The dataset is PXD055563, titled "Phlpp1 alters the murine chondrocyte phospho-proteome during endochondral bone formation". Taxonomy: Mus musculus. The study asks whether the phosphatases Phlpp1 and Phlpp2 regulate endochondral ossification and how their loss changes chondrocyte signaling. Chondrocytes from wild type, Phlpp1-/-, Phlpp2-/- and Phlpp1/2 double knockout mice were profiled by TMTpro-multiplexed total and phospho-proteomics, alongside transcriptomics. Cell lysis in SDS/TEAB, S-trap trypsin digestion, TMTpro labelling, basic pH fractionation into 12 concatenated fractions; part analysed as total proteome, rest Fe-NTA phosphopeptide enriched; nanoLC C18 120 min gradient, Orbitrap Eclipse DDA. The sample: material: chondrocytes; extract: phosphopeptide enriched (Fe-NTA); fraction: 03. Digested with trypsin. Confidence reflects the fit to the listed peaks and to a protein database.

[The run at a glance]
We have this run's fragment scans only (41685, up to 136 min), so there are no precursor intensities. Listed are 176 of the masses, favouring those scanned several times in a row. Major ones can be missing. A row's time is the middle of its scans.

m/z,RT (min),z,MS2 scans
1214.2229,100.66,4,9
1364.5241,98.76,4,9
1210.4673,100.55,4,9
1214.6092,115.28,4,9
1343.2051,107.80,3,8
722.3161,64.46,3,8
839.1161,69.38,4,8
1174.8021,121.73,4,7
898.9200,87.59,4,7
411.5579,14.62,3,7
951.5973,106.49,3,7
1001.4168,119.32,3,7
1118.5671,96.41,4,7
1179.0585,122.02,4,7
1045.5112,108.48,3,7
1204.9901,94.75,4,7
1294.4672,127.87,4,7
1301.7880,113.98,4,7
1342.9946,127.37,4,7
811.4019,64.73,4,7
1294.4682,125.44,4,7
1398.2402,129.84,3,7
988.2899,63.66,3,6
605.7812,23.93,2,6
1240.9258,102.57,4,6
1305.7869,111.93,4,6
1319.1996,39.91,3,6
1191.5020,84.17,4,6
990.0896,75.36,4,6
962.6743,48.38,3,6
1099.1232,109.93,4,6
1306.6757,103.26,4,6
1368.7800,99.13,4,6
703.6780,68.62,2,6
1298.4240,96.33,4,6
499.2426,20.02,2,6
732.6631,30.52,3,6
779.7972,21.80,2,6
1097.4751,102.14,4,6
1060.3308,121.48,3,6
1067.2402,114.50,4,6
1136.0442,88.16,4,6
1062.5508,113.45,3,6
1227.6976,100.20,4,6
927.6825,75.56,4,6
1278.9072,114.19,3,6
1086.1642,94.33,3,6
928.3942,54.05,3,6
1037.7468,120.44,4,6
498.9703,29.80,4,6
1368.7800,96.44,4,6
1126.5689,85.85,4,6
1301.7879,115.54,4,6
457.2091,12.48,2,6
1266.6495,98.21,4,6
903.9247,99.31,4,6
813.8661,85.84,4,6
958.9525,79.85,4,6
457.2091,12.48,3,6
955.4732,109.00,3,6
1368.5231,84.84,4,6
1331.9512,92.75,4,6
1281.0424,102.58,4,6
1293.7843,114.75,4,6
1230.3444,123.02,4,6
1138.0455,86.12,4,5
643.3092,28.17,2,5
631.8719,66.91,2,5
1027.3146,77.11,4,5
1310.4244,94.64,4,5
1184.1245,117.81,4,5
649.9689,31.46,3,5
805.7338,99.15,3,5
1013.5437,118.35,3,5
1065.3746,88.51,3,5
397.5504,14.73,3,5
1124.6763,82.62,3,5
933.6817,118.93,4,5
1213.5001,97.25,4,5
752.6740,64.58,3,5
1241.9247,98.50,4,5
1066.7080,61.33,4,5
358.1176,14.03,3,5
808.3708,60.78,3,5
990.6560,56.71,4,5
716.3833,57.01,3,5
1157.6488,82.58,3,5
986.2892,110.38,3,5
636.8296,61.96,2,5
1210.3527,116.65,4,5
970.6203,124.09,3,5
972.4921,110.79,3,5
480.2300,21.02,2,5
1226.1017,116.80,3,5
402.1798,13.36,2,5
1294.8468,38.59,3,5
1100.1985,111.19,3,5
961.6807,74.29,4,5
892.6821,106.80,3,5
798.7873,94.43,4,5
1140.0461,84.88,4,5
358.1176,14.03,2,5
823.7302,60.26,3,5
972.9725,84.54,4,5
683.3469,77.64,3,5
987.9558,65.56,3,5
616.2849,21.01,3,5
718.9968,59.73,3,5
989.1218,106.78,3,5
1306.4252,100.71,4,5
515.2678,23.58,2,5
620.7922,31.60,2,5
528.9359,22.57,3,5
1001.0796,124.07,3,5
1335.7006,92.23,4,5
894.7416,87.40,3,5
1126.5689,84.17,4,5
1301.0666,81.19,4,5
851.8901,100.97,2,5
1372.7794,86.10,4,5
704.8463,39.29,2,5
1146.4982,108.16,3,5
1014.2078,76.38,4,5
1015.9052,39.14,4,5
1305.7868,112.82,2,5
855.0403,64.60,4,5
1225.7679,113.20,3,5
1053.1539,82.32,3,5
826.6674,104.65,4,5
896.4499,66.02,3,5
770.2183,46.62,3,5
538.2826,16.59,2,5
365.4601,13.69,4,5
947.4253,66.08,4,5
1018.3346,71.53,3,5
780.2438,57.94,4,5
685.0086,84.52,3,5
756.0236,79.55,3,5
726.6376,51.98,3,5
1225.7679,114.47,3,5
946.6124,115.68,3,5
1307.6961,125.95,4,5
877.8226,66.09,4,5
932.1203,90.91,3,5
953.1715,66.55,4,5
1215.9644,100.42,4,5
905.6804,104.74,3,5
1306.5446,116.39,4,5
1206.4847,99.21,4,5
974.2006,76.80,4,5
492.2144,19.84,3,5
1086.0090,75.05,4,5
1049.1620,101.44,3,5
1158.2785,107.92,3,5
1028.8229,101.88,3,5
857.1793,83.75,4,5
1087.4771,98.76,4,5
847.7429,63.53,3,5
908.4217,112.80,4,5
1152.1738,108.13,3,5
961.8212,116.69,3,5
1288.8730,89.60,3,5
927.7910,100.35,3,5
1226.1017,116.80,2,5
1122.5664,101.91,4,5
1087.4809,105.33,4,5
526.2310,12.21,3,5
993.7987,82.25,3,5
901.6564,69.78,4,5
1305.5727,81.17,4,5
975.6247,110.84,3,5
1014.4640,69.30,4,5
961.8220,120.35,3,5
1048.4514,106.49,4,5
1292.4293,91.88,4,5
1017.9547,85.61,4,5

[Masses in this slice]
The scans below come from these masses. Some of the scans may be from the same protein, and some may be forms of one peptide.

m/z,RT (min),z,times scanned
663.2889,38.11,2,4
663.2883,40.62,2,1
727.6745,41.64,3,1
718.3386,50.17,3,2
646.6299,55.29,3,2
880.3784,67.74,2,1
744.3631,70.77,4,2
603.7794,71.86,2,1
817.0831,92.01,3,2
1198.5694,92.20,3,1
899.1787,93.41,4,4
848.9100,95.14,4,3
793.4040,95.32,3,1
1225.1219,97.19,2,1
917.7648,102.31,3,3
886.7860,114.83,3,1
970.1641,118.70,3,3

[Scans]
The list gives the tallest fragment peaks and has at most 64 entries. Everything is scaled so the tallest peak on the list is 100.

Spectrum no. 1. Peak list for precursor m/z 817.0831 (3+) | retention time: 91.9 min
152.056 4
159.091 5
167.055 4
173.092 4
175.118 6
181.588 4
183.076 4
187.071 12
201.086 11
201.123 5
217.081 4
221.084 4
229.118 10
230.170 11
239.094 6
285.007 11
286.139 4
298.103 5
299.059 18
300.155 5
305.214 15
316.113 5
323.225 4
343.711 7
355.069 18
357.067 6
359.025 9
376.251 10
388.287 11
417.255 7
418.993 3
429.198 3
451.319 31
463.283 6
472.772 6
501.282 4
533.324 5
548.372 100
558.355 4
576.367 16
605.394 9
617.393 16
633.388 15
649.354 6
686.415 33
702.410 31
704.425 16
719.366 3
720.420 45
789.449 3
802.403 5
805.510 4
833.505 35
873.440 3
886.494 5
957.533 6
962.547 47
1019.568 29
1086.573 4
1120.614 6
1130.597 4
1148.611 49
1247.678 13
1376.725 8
Shortlist:
1. [+304.2071]-ASLGSLEGEVEAEASS[+79.9663]PK[+304.2071], highly likely, 95%
What each peak is:
- 173.09: EA-CO internal
- 183.08: EA-H2O internal
- 187.07: EG internal
- 201.09: EA internal
- 201.12: SL internal
- 229.12: EV internal
- 286.14: GEV internal
- 298.10: EGE-H2O internal
- 300.16: LEG internal
- 305.21: intact tag
- 316.11: EGE internal
- 376.25: b1
- 429.20: LEGE internal
- 451.32: y1
- 463.28: b2
- 548.37: y2
- 558.36: b3-H2O
- 576.37: b3
- 605.39: a4
- 617.39: y3-H3PO4
- 633.39: b4
- 702.41: b5-H2O
- 704.43: y4-H3PO4
- 720.42: b5
- 802.40: y4
- 805.51: a6
- 833.51: b6
- 873.44: y5
- 962.55: b7
- 1019.57: b8
- 1120.61: a9
- 1130.60: b9-H2O
- 1148.61: b9
- 1247.68: b10
- 1376.73: b11

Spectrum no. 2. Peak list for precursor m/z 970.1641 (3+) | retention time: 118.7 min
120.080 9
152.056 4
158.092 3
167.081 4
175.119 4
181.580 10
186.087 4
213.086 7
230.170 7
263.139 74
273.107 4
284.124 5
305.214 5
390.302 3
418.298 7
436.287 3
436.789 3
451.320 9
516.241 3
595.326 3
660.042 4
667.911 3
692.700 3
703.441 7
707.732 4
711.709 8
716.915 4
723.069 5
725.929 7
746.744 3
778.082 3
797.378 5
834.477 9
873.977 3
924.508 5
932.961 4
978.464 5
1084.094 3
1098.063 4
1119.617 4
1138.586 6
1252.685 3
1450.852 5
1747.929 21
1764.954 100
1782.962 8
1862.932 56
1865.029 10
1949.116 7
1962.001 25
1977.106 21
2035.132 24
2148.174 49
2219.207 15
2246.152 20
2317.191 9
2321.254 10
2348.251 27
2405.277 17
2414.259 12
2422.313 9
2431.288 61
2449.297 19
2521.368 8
Shortlist:
1. [+304.2071]-IERPVS[+79.9663]PLRDAEDVLGNAETVPF, almost certain, 99%
What each peak is:
- 120.08: imm. F
- 158.09: NA-CO internal
- 186.09: NA internal
- 263.14: y2
- 305.21: intact tag
- 390.30: a1
- 418.30: b1
- 667.91: b9-H3PO4++
- 703.44: b3
- 1764.95: b13-H3PO4
- 1862.93: b13
- 1962.00: b14
- 1977.11: b15-H3PO4
- 2148.17: b17-H3PO4
- 2219.21: b18-H3PO4
- 2246.15: b17
- 2317.19: b18
- 2348.25: b19-H3PO4
- 2449.30: b20-H3PO4

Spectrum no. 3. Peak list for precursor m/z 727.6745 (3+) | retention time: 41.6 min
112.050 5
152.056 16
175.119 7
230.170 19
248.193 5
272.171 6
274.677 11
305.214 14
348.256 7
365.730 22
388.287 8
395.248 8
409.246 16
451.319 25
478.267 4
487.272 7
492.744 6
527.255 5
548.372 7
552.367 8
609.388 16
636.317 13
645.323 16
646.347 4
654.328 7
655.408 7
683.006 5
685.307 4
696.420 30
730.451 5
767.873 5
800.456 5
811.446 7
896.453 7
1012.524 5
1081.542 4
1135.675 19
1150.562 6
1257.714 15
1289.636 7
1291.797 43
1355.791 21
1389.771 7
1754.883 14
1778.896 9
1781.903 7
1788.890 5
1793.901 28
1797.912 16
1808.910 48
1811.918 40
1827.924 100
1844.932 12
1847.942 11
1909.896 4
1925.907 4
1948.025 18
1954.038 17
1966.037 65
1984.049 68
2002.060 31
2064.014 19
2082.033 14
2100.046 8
Shortlist:
1. [+304.2071]-SRLS[+79.9663]SS[+79.9663]SSNDSGTK[+304.2071], more likely than not, 75%
2. [+304.2071]-SRLS[+79.9663]SSS[+79.9663]SNDSGTK[+304.2071], less likely, 10%
What each peak is, taking the likeliest candidate:
- 274.68: b2++
- 305.21: intact tag
- 365.73: b4-H3PO4++
- 409.25: b5-H3PO4++
- 451.32: y1
- 492.74: b6-H3PO4++
- 552.37: y2
- 609.39: y3
- 696.42: y4
- 730.45: b4-H3PO4
- 811.45: y5
- 1012.52: y7
- 1081.54: y8-H2O

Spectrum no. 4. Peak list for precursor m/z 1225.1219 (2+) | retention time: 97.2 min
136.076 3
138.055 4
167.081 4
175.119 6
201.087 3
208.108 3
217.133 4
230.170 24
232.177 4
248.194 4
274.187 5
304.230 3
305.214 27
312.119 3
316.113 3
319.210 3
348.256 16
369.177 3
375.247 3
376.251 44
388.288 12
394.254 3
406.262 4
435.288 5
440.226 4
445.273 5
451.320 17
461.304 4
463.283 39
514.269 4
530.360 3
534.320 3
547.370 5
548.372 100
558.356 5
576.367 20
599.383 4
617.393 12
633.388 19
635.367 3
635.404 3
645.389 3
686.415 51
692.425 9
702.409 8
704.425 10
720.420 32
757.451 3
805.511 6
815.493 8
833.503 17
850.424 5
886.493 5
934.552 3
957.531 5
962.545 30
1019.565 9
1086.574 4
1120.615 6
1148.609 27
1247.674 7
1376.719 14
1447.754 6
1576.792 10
The same neutral mass as scan 1, at another charge, but 5 min later. A modification may sit on another residue here, which would move the fragments between the two sites. Shared peaks include that scan's b6, b7, b8, b9, b10, b11, y1 and y2.
Shortlist:
1. [+304.2071]-ASLGSLEGEVEAEAS[+79.9663]SPK[+304.2071], about even, 50%
2. [+304.2071]-ASLGSLEGEVEAEASS[+79.9663]PK[+304.2071], about even, 45%
What each peak is, taking the likeliest candidate:
- 201.09: EA internal
- 305.21: intact tag
- 316.11: EGE internal
- 348.26: a1
- 376.25: b1
- 435.29: a2
- 445.27: b2-H2O
- 451.32: y1
- 463.28: b2
- 530.36: y2-H2O
- 548.37: y2
- 558.36: b3-H2O
- 576.37: b3
- 617.39: y3-H2O
- 633.39: b4
- 635.40: y3
- 692.43: a5
- 702.41: b5-H2O
- 704.43: y4-H3PO4
- 720.42: b5
- 805.51: a6
- 815.49: b6-H2O
- 833.50: b6
- 934.55: a7
- 962.55: b7
- 1019.57: b8
- 1120.62: a9
- 1148.61: b9
- 1247.67: b10
- 1376.72: b11
- 1447.75: b12
- 1576.79: b13

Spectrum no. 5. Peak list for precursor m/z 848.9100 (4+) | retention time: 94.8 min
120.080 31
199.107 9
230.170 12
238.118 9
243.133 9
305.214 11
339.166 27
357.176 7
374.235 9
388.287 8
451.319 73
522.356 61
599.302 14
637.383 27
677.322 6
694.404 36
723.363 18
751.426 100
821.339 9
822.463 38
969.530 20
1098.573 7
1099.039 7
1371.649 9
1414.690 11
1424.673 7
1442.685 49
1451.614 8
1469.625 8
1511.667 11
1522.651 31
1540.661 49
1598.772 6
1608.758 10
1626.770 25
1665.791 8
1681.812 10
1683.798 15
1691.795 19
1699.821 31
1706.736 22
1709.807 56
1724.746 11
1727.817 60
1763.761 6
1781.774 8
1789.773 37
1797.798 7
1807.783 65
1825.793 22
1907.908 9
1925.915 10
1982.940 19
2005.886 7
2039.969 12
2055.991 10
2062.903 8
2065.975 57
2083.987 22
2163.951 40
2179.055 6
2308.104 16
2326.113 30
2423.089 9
Shortlist:
1. [+304.2071]-SFS[+79.9663]DEREFSAPSTPTGTLEFAGGDAK[+304.2071], more likely than not, 70%
2. [+304.2071]-S[+79.9663]FSDEREFSAPSTPTGTLEFAGGDAK[+304.2071], less likely, 30%
What each peak is, taking the likeliest candidate:
- 120.08: imm. F
- 199.11: TP internal
- 243.13: LE internal
- 305.21: intact tag
- 357.18: APST internal
- 451.32: y1
- 522.36: y2
- 599.30: PTGTLE internal
- 637.38: y3
- 694.40: y4
- 723.36: b4-H3PO4
- 751.43: y5
- 821.34: b4
- 822.46: y6
- 969.53: y7
- 1098.57: y8
- 1099.04: b18-H3PO4++
- 1371.65: b9-H3PO4
- 1442.69: b10-H3PO4
- 1451.61: b9-H2O
- 1469.63: b9
- 1522.65: b10-H2O
- 1540.66: b10
- 1626.77: b12-H3PO4
- 1706.74: b12-H2O
- 1724.75: b12
- 1727.82: b13-H3PO4
- 1797.80: a13
- 1807.78: b13-H2O
- 1825.79: b13
- 1925.92: b15-H3PO4
- 1982.94: b16-H3PO4
- 2005.89: b15-H2O
- 2062.90: b16-H2O
- 2083.99: b17-H3PO4
- 2163.95: b17-H2O
- 2326.11: b19-H3PO4

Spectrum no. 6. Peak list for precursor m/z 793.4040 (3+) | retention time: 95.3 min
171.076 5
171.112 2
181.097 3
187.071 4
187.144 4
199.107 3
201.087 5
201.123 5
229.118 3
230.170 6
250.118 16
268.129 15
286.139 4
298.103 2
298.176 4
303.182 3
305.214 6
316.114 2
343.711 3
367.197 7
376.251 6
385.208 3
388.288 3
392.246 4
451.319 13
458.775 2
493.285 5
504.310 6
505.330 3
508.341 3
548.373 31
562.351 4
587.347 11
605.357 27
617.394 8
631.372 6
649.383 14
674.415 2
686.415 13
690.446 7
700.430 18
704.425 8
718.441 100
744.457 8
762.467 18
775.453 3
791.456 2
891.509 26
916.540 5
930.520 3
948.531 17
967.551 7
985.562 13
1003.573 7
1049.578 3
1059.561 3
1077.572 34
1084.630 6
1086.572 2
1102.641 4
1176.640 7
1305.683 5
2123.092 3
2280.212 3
Compared with scan 1, the neutral mass is about 71.04 Da lighter. Recurring here: that scan's y1 and y2. Shifted by that mass: that scan's b2 to 392.25 (b1 here), b3 to 505.33 (b2 here), b4 to 562.35 (b3 here), b5 to 649.38 (b4 here), b6 to 762.47 (b5 here).
Shortlist:
1. [+304.2071]-SLGSLEGEVEAEASS[+79.9663]PK[+304.2071], highly likely, 90%
2. [+304.2071]-SLGSLEGEVEAEAS[+79.9663]SPK[+304.2071], less likely, 5%
What each peak is, taking the likeliest candidate:
- 268.13: GEV-H2O internal
- 286.14: GEV internal
- 298.10: EGE-H2O internal
- 305.21: intact tag
- 316.11: EGE internal
- 392.25: b1
- 451.32: y1
- 505.33: b2
- 548.37: y2
- 562.35: b3
- 617.39: y3-H3PO4
- 631.37: b4-H2O
- 649.38: b4
- 704.43: y4-H3PO4
- 744.46: b5-H2O
- 762.47: b5
- 891.51: b6
- 930.52: b7-H2O
- 948.53: b7
- 1049.58: a8
- 1059.56: b8-H2O
- 1077.57: b8
- 1176.64: b9
- 1305.68: b10

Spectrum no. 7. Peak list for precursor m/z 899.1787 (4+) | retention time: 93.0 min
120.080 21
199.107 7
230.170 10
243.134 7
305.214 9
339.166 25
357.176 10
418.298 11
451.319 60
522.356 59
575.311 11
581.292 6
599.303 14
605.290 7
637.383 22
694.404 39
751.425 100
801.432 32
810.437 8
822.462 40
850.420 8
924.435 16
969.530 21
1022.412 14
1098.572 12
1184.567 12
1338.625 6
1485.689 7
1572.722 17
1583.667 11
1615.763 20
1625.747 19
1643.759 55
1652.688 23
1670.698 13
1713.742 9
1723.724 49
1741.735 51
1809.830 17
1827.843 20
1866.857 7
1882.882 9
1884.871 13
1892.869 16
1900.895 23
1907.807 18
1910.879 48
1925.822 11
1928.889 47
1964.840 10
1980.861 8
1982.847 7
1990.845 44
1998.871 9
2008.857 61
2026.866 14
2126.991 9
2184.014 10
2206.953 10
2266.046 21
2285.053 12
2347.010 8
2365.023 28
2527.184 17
Shortlist:
1. [+304.2071]-SNS[+79.9663]FSDEREFSAPSTPTGTLEFAGGDAK[+304.2071], more likely than not, 75%
2. [+304.2071]-S[+79.9663]NSFSDEREFSAPSTPTGTLEFAGGDAK[+304.2071], less likely, 15%
3. [+304.2071]-SNSFS[+79.9663]DEREFSAPSTPTGTLEFAGGDAK[+304.2071], less likely, 10%
What each peak is, taking the likeliest candidate:
- 120.08: imm. F
- 199.11: TP internal
- 243.13: LE internal
- 305.21: intact tag
- 357.18: APST internal
- 451.32: y1
- 522.36: y2
- 575.31: b3-H3PO4
- 599.30: PTGTLE internal
- 605.29: b8-H3PO4++
- 637.38: y3
- 694.40: y4
- 751.43: y5
- 822.46: y6
- 924.44: b6-H3PO4
- 969.53: y7
- 1022.41: b6
- 1098.57: y8
- 1338.63: b9-H3PO4
- 1485.69: b10-H3PO4
- 1572.72: b11-H3PO4
- 1583.67: b10
- 1643.76: b12-H3PO4
- 1652.69: b11-H2O
- 1670.70: b11
- 1713.74: a12
- 1723.72: b12-H2O
- 1741.74: b12
- 1827.84: b14-H3PO4
- 1907.81: b14-H2O
- 1925.82: b14
- 1928.89: b15-H3PO4
- 1998.87: a15
- 2008.86: b15-H2O
- 2026.87: b15
- 2126.99: b17-H3PO4
- 2184.01: b18-H3PO4
- 2206.95: b17-H2O
- 2285.05: b19-H3PO4
- 2365.02: b19-H2O
- 2527.18: b21-H3PO4

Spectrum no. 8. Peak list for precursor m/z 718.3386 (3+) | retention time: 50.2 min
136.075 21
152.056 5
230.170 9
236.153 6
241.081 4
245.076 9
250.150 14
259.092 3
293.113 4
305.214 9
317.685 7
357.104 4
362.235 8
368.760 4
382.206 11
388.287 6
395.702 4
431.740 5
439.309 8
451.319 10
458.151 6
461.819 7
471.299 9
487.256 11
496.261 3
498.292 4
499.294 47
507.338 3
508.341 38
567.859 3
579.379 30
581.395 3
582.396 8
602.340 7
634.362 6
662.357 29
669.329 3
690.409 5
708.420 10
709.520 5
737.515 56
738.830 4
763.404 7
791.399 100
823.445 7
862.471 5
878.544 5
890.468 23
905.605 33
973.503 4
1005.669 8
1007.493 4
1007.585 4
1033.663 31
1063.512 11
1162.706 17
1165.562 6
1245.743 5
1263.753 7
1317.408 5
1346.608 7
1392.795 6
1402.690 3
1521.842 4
Shortlist:
1. [+304.2071]-GHYEVTGS[+79.9663]DDEAGK[+304.2071], more likely than not, 65%
2. [+304.2071]-GHYEVT[+79.9663]GSDDEAGK[+304.2071], less likely, 35%
What each peak is, taking the likeliest candidate:
- 136.08: imm. Y
- 245.08: DE internal
- 250.15: b2++
- 293.11: YE internal
- 305.21: intact tag
- 362.24: b1
- 451.32: y1
- 471.30: a2
- 487.26: b6-H2O++
- 496.26: b6++
- 499.29: b2
- 508.34: y2
- 579.38: y3
- 634.36: a3
- 662.36: b3
- 690.41: y4-H2O
- 708.42: y4
- 738.83: b11-H3PO4++
- 763.40: a4
- 791.40: b4
- 823.45: y5
- 862.47: a5
- 890.47: b5
- 973.50: b6-H2O
- 1007.49: y7-H3PO4
- 1165.56: y9-H3PO4

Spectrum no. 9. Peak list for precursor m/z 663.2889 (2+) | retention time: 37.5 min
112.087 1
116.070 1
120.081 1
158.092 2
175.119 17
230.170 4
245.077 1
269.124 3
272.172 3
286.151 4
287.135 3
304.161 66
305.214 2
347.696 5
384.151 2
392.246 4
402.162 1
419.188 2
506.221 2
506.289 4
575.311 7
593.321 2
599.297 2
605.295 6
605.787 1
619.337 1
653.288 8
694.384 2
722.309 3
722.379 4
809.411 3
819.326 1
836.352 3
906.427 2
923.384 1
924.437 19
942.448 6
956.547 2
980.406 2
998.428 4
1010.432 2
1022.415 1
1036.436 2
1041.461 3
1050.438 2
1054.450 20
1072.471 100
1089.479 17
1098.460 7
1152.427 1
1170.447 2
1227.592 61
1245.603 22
Shortlist:
1. [+304.2071]-SNS[+79.9663]FSDER, almost certain, 98%
What each peak is:
- 112.09: imm. R-NH3
- 120.08: imm. F
- 158.09: y1-NH3
- 175.12: y1
- 286.15: y2-H2O
- 287.14: y2-NH3
- 304.16: y2
- 305.21: intact tag
- 392.25: b1
- 402.16: y3-NH3
- 419.19: y3
- 506.22: y4
- 506.29: b2
- 575.31: b3-H3PO4
- 653.29: y5
- 722.31: y6-H3PO4
- 722.38: b4-H3PO4
- 809.41: b5-H3PO4
- 836.35: y7-H3PO4
- 924.44: b6-H3PO4
- 1022.42: b6

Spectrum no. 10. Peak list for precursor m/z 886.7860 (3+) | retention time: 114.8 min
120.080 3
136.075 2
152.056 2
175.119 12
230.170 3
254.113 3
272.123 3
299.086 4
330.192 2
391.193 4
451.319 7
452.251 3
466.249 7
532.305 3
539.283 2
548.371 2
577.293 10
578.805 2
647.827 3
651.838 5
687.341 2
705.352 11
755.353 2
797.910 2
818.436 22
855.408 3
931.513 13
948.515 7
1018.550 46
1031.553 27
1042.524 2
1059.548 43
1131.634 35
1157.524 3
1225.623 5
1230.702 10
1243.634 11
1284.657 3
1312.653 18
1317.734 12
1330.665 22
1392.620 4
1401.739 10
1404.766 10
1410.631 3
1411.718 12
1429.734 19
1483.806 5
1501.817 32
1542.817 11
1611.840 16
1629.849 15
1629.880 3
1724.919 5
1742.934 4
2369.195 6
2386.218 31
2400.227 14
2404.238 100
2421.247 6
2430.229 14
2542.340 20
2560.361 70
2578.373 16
Shortlist:
1. [+304.2071]-S[+79.9663]RESANQPSSVLSLLQSVSER, highly likely, 90%
2. [+304.2071]-SRES[+79.9663]ANQPSSVLSLLQSVSER, less likely, 10%
What each peak is, taking the likeliest candidate:
- 175.12: y1
- 254.11: PSS-H2O internal
- 272.12: PSS internal
- 330.19: b3-H3PO4++
- 391.19: y3
- 466.25: b6-H3PO4++
- 577.29: y5
- 578.81: b8-H3PO4++
- 687.34: y6-H2O
- 705.35: y6
- 755.35: b11-H2O++
- 818.44: y7
- 855.41: b13-H2O++
- 931.51: y8
- 1018.55: y9
- 1059.55: b7-H3PO4
- 1131.63: y10
- 1157.52: b7
- 1230.70: y11
- 1243.63: b9-H3PO4
- 1317.73: y12
- 1330.67: b10-H3PO4
- 1404.77: y13
- 1410.63: b10-H2O
- 1429.73: b11-H3PO4
- 1483.81: y14-H2O
- 1501.82: y14
- 1542.82: b12-H3PO4
- 1629.85: b13-H3PO4
- 1629.88: y15
- 1742.93: b14-H3PO4

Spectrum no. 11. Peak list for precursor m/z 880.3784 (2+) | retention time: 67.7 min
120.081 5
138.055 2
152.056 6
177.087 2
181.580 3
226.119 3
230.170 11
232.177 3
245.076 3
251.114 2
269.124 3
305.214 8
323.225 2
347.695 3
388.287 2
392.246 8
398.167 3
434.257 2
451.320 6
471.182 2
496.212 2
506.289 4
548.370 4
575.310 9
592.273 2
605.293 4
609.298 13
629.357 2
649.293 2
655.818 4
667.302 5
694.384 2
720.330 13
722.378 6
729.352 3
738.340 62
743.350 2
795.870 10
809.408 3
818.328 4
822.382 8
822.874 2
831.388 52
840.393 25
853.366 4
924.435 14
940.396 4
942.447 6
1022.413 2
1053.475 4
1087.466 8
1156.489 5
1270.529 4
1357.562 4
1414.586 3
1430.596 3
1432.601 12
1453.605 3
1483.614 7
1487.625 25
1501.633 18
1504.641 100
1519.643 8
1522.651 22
Relative to scan 9, this peptide measures about 434.18 Da heavier. Recurring here: that scan's b1, b2 and b6. Shifted by that mass: that scan's y1 to 609.30 (y5 here), y2 to 738.34 (y6 here), y3 to 853.37 (y7 here), y4 to 940.40 (y8 here), y5 to 1087.47 (y9 here).
Shortlist:
1. [+304.2071]-SNS[+79.9663]FSDEREFSA, almost certain, 99%
What each peak is:
- 120.08: imm. F
- 177.09: y2
- 305.21: intact tag
- 392.25: b1
- 506.29: b2
- 575.31: b3-H3PO4
- 592.27: y5-NH3
- 605.29: b8-H3PO4++
- 609.30: y5
- 720.33: y6-H2O
- 722.38: b4-H3PO4
- 738.34: y6
- 743.35: b10-H3PO4++
- 809.41: b5-H3PO4
- 831.39: precursor-H3PO4++
- 853.37: y7
- 924.44: b6-H3PO4
- 940.40: y8
- 1022.41: b6
- 1053.48: b7-H3PO4
- 1087.47: y9
- 1156.49: y10-H3PO4
- 1270.53: y11-H3PO4

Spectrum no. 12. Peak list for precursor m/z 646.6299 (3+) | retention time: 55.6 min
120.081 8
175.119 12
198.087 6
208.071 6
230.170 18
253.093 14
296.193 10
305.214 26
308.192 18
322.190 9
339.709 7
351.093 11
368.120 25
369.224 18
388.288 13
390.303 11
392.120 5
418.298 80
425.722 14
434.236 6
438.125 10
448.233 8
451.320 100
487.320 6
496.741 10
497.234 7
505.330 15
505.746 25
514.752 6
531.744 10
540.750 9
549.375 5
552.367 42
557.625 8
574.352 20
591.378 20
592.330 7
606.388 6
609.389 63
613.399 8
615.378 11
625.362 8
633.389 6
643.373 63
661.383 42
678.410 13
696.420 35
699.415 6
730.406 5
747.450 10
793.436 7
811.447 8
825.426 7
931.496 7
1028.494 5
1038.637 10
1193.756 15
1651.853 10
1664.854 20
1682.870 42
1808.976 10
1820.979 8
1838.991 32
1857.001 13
Shortlist:
1. [+304.2071]-LSS[+79.9663]SSS[+79.9663]NDSGTK[+304.2071], less likely, 30%
2. [+304.2071]-LSS[+79.9663]SS[+79.9663]SNDSGTK[+304.2071], less likely, 20%
3. [+304.2071]-LSSS[+79.9663]SS[+79.9663]NDSGTK[+304.2071], less likely, 15%
4. [+304.2071]-LSSS[+79.9663]S[+79.9663]SNDSGTK[+304.2071], less likely, 15%
What each peak is, taking the likeliest candidate:
- 296.19: y3-H2O++
- 305.21: intact tag
- 339.71: y4-H2O++
- 390.30: a1
- 418.30: b1
- 451.32: y1
- 487.32: b2-H2O
- 505.33: b2
- 552.37: y2
- 574.35: b3-H3PO4
- 591.38: y3-H2O
- 609.39: y3
- 661.38: b4-H3PO4
- 678.41: y4-H2O
- 696.42: y4
- 793.44: y5-H2O
- 811.45: y5

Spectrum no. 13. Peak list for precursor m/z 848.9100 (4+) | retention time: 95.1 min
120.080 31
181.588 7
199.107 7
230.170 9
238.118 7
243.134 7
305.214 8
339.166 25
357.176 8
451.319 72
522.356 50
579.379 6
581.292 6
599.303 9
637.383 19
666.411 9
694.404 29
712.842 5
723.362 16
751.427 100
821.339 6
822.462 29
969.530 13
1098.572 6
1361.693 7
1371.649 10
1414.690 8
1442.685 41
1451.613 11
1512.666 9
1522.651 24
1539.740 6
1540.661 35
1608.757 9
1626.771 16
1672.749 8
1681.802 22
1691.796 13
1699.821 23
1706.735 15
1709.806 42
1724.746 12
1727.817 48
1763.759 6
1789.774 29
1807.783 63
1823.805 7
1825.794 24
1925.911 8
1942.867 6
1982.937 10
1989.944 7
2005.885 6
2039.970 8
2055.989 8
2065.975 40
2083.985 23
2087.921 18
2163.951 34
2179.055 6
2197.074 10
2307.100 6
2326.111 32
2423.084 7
Shortlist:
1. [+304.2071]-SFS[+79.9663]DEREFSAPSTPTGTLEFAGGDAK[+304.2071], more likely than not, 80%
2. [+304.2071]-S[+79.9663]FSDEREFSAPSTPTGTLEFAGGDAK[+304.2071], less likely, 20%
What each peak is, taking the likeliest candidate:
- 120.08: imm. F
- 199.11: TP internal
- 243.13: LE internal
- 305.21: intact tag
- 357.18: APST internal
- 451.32: y1
- 522.36: y2
- 599.30: PTGTLE internal
- 637.38: y3
- 694.40: y4
- 723.36: b4-H3PO4
- 751.43: y5
- 821.34: b4
- 822.46: y6
- 969.53: y7
- 1098.57: y8
- 1371.65: b9-H3PO4
- 1442.69: b10-H3PO4
- 1451.61: b9-H2O
- 1512.67: a10
- 1522.65: b10-H2O
- 1539.74: b11-H3PO4
- 1540.66: b10
- 1626.77: b12-H3PO4
- 1706.74: b12-H2O
- 1724.75: b12
- 1727.82: b13-H3PO4
- 1807.78: b13-H2O
- 1825.79: b13
- 1925.91: b15-H3PO4
- 1982.94: b16-H3PO4
- 2005.89: b15-H2O
- 2083.99: b17-H3PO4
- 2163.95: b17-H2O
- 2197.07: b18-H3PO4
- 2326.11: b19-H3PO4

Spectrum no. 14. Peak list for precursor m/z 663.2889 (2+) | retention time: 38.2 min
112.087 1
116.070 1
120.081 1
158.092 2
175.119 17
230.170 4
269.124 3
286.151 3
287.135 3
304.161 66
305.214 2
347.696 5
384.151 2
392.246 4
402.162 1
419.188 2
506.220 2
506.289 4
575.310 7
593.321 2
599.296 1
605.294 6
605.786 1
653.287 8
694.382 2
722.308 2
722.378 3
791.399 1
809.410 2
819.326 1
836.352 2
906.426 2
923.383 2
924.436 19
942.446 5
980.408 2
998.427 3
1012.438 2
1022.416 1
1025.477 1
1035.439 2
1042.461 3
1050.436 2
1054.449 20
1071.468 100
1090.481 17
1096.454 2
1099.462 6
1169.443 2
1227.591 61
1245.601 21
Same precursor as scan 9. Shared peaks include that scan's b1, b2, b6, y1, y2, y3, y4 and y5.
Shortlist:
1. [+304.2071]-SNS[+79.9663]FSDER, almost certain, 98%
What each peak is:
- 112.09: imm. R-NH3
- 120.08: imm. F
- 158.09: y1-NH3
- 175.12: y1
- 286.15: y2-H2O
- 287.14: y2-NH3
- 304.16: y2
- 305.21: intact tag
- 392.25: b1
- 402.16: y3-NH3
- 419.19: y3
- 506.22: y4
- 506.29: b2
- 575.31: b3-H3PO4
- 653.29: y5
- 722.31: y6-H3PO4
- 722.38: b4-H3PO4
- 809.41: b5-H3PO4
- 836.35: y7-H3PO4
- 924.44: b6-H3PO4
- 1022.42: b6

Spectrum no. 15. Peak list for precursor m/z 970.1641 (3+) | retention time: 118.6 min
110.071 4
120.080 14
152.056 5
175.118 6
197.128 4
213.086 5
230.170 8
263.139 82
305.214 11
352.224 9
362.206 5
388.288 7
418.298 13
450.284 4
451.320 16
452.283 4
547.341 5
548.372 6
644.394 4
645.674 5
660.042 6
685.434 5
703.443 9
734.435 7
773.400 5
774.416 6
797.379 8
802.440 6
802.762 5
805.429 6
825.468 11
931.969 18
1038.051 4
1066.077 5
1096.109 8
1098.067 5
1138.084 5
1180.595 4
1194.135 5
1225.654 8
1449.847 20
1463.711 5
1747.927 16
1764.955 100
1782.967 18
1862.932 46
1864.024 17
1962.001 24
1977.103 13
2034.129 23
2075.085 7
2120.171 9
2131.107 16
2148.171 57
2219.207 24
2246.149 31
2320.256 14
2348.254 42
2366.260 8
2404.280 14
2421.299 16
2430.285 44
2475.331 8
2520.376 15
Same precursor as scan 2 and at about the same time. Recurring here: scan 2's b1, b3, b13, b14, b17 and y2.
Shortlist:
1. [+304.2071]-IERPVS[+79.9663]PLRDAEDVLGNAETVPF, almost certain, 99%
What each peak is:
- 120.08: imm. F
- 197.13: PV internal
- 263.14: y2
- 305.21: intact tag
- 352.22: b3++
- 362.21: y3
- 418.30: b1
- 450.28: b5++
- 547.34: b2
- 685.43: b3-H2O
- 703.44: b3
- 774.42: b10++
- 825.47: b12-H3PO4++
- 931.97: b13++
- 1038.05: b15++
- 1449.85: b10-H3PO4
- 1764.96: b13-H3PO4
- 1862.93: b13
- 1864.02: b14-H3PO4
- 1962.00: b14
- 1977.10: b15-H3PO4
- 2034.13: b16-H3PO4
- 2075.09: b15
- 2148.17: b17-H3PO4
- 2219.21: b18-H3PO4
- 2246.15: b17
- 2348.25: b19-H3PO4

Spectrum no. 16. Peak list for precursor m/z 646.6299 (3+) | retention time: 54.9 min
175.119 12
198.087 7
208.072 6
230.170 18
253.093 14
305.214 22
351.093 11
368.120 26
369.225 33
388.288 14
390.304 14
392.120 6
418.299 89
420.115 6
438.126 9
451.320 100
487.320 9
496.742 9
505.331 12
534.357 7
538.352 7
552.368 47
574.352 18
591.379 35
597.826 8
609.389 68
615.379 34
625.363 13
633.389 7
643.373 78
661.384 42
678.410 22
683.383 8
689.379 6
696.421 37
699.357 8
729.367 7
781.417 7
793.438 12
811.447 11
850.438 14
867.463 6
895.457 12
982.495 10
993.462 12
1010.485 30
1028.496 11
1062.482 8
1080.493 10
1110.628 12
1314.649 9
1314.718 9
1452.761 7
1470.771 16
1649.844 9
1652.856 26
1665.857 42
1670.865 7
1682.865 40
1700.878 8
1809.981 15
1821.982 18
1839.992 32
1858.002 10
Shortlist:
1. [+304.2071]-LSS[+79.9663]SSS[+79.9663]NDSGTK[+304.2071], less likely, 35%
2. [+304.2071]-LSS[+79.9663]SS[+79.9663]SNDSGTK[+304.2071], less likely, 20%
3. [+304.2071]-LSSS[+79.9663]SS[+79.9663]NDSGTK[+304.2071], less likely, 15%
4. [+304.2071]-LSSS[+79.9663]S[+79.9663]SNDSGTK[+304.2071], less likely, 10%
What each peak is, taking the likeliest candidate:
- 305.21: intact tag
- 390.30: a1
- 418.30: b1
- 451.32: y1
- 487.32: b2-H2O
- 505.33: b2
- 534.36: y2-H2O
- 552.37: y2
- 574.35: b3-H3PO4
- 591.38: y3-H2O
- 609.39: y3
- 661.38: b4-H3PO4
- 678.41: y4-H2O
- 696.42: y4
- 793.44: y5-H2O
- 811.45: y5

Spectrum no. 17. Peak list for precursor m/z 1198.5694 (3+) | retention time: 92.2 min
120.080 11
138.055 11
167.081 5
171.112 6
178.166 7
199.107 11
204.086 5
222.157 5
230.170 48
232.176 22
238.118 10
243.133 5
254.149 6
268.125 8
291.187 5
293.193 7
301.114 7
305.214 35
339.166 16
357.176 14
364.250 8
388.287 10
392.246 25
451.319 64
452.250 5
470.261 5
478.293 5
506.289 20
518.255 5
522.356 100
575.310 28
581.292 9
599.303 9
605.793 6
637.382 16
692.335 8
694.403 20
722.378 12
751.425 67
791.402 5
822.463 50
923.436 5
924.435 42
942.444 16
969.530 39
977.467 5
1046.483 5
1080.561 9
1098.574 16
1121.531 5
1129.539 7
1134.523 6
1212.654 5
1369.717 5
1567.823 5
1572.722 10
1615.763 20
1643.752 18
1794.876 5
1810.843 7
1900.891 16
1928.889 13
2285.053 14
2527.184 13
Shortlist:
1. [+304.2071]-SNSFSDEREFSAPST[+79.9663]PTGTLEFAGGDAK[+304.2071], more likely than not, 70%
2. [+304.2071]-SNSFSDEREFS[+79.9663]APSTPTGTLEFAGGDAK[+304.2071], less likely, 10%
3. [+304.2071]-SNSFSDEREFSAPS[+79.9663]TPTGTLEFAGGDAK[+304.2071], less likely, 5%
What each peak is, taking the likeliest candidate:
- 120.08: imm. F
- 171.11: PT-CO internal
- 199.11: PT internal
- 243.13: LE internal
- 301.11: AGGD internal
- 305.21: intact tag
- 357.18: PTGT internal
- 364.25: a1
- 392.25: b1
- 451.32: y1
- 470.26: PTGTL internal
- 478.29: a2
- 506.29: b2
- 522.36: y2
- 575.31: b3-H2O
- 599.30: PTGTLE internal
- 637.38: y3
- 694.40: y4
- 722.38: b4-H2O
- 751.43: y5
- 822.46: y6
- 923.44: b14++
- 924.44: b6-H2O
- 942.44: b6
- 969.53: y7
- 1080.56: y8-H2O
- 1098.57: y8
- 1369.72: y11
- 1567.82: y13
- 1572.72: b11-H2O
- 1643.75: b12-H2O
- 1928.89: b15-H3PO4
- 2285.05: b19-H3PO4
- 2527.18: b21-H3PO4

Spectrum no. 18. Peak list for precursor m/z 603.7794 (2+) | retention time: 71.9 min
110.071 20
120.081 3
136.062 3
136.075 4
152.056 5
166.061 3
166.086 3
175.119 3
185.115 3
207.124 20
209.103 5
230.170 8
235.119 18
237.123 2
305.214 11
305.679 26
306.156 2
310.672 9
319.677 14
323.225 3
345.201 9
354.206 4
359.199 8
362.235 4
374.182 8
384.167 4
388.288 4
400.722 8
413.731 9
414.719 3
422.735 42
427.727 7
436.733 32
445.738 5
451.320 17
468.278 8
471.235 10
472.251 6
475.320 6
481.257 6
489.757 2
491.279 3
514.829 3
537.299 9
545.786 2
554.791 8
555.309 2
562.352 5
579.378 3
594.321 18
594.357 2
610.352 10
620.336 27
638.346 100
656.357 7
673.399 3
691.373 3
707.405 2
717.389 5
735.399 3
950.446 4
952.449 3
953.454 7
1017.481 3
Shortlist:
1. [+304.2071]-YST[+79.9663]PHAF, highly likely, 95%
2. [+304.2071]-YS[+79.9663]TPHAF, less likely, 5%
What each peak is, taking the likeliest candidate:
- 110.07: imm. H
- 120.08: imm. F
- 136.08: imm. Y
- 166.09: y1
- 237.12: y2
- 305.21: intact tag
- 306.16: PHA internal
- 374.18: y3
- 436.73: b5-H3PO4++
- 468.28: b1
- 471.24: y4
- 472.25: b6-H3PO4++
- 537.30: b2-H2O
- 554.79: precursor-H3PO4++
- 555.31: b2
- 638.35: b3-H3PO4
- 735.40: b4-H3PO4

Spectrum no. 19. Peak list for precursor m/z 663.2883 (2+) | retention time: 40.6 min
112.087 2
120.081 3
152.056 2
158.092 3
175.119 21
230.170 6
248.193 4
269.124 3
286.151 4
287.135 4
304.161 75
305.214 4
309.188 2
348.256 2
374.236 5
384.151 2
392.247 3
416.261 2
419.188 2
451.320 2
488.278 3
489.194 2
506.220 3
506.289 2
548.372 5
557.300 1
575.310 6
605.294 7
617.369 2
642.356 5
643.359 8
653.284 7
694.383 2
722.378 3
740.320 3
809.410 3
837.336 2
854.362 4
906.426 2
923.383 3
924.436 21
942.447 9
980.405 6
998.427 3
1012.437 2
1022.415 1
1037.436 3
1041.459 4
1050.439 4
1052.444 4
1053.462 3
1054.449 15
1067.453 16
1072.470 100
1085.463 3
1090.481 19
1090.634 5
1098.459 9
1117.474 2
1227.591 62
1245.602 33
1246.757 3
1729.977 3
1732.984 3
Same precursor as scan 9, but 3 min later. A modification may sit on another residue here, which would move the fragments between the two sites. The peaks in common include that scan's b6, y1, y2, y3, y4 and y5.
Shortlist:
1. [+304.2071]-S[+79.9663]NSFSDER, highly likely, 95%
What each peak is:
- 112.09: imm. R-NH3
- 120.08: imm. F
- 158.09: y1-NH3
- 175.12: y1
- 286.15: y2-H2O
- 287.14: y2-NH3
- 304.16: y2
- 305.21: intact tag
- 419.19: y3
- 488.28: b2-H3PO4
- 489.19: y4-NH3
- 506.22: y4
- 575.31: b3-H3PO4
- 653.28: y5
- 722.38: b4-H3PO4
- 740.32: y6
- 809.41: b5-H3PO4
- 837.34: y7-NH3
- 854.36: y7
- 924.44: b6-H3PO4
- 1022.42: b6

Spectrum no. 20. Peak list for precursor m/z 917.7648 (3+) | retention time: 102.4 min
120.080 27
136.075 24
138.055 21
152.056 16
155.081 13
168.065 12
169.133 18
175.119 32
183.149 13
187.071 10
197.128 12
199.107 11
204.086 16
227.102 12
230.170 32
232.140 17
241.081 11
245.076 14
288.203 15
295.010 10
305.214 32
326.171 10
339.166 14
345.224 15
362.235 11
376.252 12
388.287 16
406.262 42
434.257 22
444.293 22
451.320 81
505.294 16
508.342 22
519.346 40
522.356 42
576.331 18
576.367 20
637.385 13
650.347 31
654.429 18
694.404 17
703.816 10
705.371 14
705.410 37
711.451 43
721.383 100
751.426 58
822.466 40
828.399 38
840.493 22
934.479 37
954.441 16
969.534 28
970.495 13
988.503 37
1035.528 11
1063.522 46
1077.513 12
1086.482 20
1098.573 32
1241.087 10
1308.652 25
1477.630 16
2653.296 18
Shortlist:
1. [+304.2071]-EFS[+79.9663]APST[+79.9663]PTGTLEFAGGDAK[+304.2071], about even, 55%
2. [+304.2071]-EFS[+79.9663]APS[+79.9663]TPTGTLEFAGGDAK[+304.2071], less likely, 30%
What each peak is, taking the likeliest candidate:
- 120.08: imm. F
- 305.21: intact tag
- 406.26: a1
- 434.26: b1
- 451.32: y1
- 522.36: y2
- 637.39: y3
- 650.35: b3-H3PO4
- 694.40: y4
- 721.38: b4-H3PO4
- 751.43: y5
- 822.47: y6
- 969.53: y7
- 1086.48: b7-H3PO4
- 1098.57: y8

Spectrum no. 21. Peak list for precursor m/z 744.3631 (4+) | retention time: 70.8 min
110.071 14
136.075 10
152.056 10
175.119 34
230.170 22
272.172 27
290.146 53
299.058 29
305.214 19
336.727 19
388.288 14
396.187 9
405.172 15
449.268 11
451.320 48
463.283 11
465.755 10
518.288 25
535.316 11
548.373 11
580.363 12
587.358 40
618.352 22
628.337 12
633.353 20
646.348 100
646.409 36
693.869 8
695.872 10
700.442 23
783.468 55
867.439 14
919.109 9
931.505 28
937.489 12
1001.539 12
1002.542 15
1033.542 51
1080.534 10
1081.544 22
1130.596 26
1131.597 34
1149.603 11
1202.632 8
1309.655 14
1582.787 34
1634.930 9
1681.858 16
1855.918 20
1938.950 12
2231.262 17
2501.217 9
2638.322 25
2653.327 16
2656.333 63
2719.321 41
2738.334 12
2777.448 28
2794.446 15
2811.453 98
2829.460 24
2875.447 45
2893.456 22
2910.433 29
Shortlist:
1. [+304.2071]-RGS[+79.9663]ISSM[+15.9949]SSVSSVLDEK[+304.2071]DDDR, highly likely, 85%
2. [+304.2071]-RGSIS[+79.9663]SM[+15.9949]SSVSSVLDEK[+304.2071]DDDR, less likely, 10%
What each peak is, taking the likeliest candidate:
- 175.12: y1
- 290.15: y2
- 305.21: intact tag
- 405.17: y3
- 587.36: b3-H3PO4
- 700.44: b4-H3PO4
- 867.44: b5-H2O
- 1081.54: y6
- 1309.66: y8
- 1582.79: y11
- 1681.86: y12
- 1855.92: y14
- 1938.95: y15-CH4SO

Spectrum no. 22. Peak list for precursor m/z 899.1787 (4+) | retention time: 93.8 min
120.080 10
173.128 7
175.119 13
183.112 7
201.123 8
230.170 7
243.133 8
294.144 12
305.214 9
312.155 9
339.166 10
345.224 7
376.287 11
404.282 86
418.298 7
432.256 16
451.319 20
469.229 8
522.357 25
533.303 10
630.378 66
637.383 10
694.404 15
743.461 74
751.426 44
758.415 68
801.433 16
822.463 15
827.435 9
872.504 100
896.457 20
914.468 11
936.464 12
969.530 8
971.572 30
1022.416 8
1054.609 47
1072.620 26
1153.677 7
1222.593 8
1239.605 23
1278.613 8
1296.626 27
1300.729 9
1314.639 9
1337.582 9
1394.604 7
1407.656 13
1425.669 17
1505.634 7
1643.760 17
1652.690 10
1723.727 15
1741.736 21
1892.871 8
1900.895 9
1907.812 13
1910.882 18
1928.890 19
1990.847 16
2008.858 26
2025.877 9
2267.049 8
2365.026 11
Shortlist:
1. [+304.2071]-SNS[+79.9663]FSDEREFSAPSTPTGTLEFAGGDAK[+304.2071], about even, 45%
2. [+304.2071]-S[+79.9663]NSFSDEREFSAPSTPTGTLEFAGGDAK[+304.2071], less likely, 25%
3. [+304.2071]-SNSFS[+79.9663]DEREFSAPSTPTGTLEFAGGDAK[+304.2071], less likely, 15%
What each peak is, taking the likeliest candidate:
- 120.08: imm. F
- 305.21: intact tag
- 451.32: y1
- 522.36: y2
- 637.38: y3
- 694.40: y4
- 751.43: y5
- 822.46: y6
- 969.53: y7
- 1022.42: b6
- 1643.76: b12-H3PO4
- 1652.69: b11-H2O
- 1723.73: b12-H2O
- 1741.74: b12
- 1907.81: b14-H2O
- 1928.89: b15-H3PO4
- 2008.86: b15-H2O
- 2365.03: b19-H2O

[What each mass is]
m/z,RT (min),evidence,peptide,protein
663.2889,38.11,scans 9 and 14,[+304.2071]-SNS[+79.9663]FSDER,Ahnak
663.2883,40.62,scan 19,[+304.2071]-S[+79.9663]NSFSDER,Ahnak
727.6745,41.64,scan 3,[+304.2071]-SRLS[+79.9663]SS[+79.9663]SSNDSGTK[+304.2071] (site uncertain),Ahnak
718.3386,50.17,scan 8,[+304.2071]-GHYEVTGS[+79.9663]DDEAGK[+304.2071] (site uncertain),Ahnak
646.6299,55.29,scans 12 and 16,[+304.2071]-LSS[+79.9663]SSS[+79.9663]NDSGTK[+304.2071] (site uncertain),Ahnak
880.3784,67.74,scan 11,[+304.2071]-SNS[+79.9663]FSDEREFSA,Ahnak
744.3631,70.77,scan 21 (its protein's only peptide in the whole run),[+304.2071]-RGS[+79.9663]ISSM[+15.9949]SSVSSVLDEK[+304.2071]DDDR (site uncertain),Rbsn (rests on one peptide)
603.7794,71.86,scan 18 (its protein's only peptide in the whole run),[+304.2071]-YST[+79.9663]PHAF (site uncertain),Raf1 (rests on one peptide)
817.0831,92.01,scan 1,[+304.2071]-ASLGSLEGEVEAEASS[+79.9663]PK[+304.2071],Ahnak
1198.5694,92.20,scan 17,[+304.2071]-SNSFSDEREFSAPST[+79.9663]PTGTLEFAGGDAK[+304.2071] (site uncertain),Ahnak
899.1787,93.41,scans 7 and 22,[+304.2071]-SNS[+79.9663]FSDEREFSAPSTPTGTLEFAGGDAK[+304.2071] (site uncertain),Ahnak
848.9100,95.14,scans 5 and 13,[+304.2071]-SFS[+79.9663]DEREFSAPSTPTGTLEFAGGDAK[+304.2071] (site uncertain),Ahnak
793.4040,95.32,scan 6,[+304.2071]-SLGSLEGEVEAEASS[+79.9663]PK[+304.2071] (site uncertain),Ahnak
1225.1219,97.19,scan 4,[+304.2071]-ASLGSLEGEVEAEAS[+79.9663]SPK[+304.2071] (site uncertain),Ahnak
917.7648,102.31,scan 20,[+304.2071]-EFS[+79.9663]APST[+79.9663]PTGTLEFAGGDAK[+304.2071] (site uncertain),Ahnak
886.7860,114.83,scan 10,[+304.2071]-S[+79.9663]RESANQPSSVLSLLQSVSER (site uncertain),Crybg3
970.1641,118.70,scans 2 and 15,[+304.2071]-IERPVS[+79.9663]PLRDAEDVLGNAETVPF,Crybg3

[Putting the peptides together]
- Scans 1, 3, 4, 5, 6, 7, 8, 9, 11, 12, 13, 14, 16, 17, 19, 20 and 22: 10 peptides of AHNAK nucleoprotein (Ahnak, E9Q616). These scans cover residues 5521-5538, 5553-5580, 5600-5613 and 5626-5639 of its 5656 residues.
- Scans 2, 10 and 15: 2 peptides of Beta-gamma crystallin domain containing 3 (Crybg3, A0A338P6N4). These scans cover residues 1762-1784 and 2096-2116 of its 2952 residues.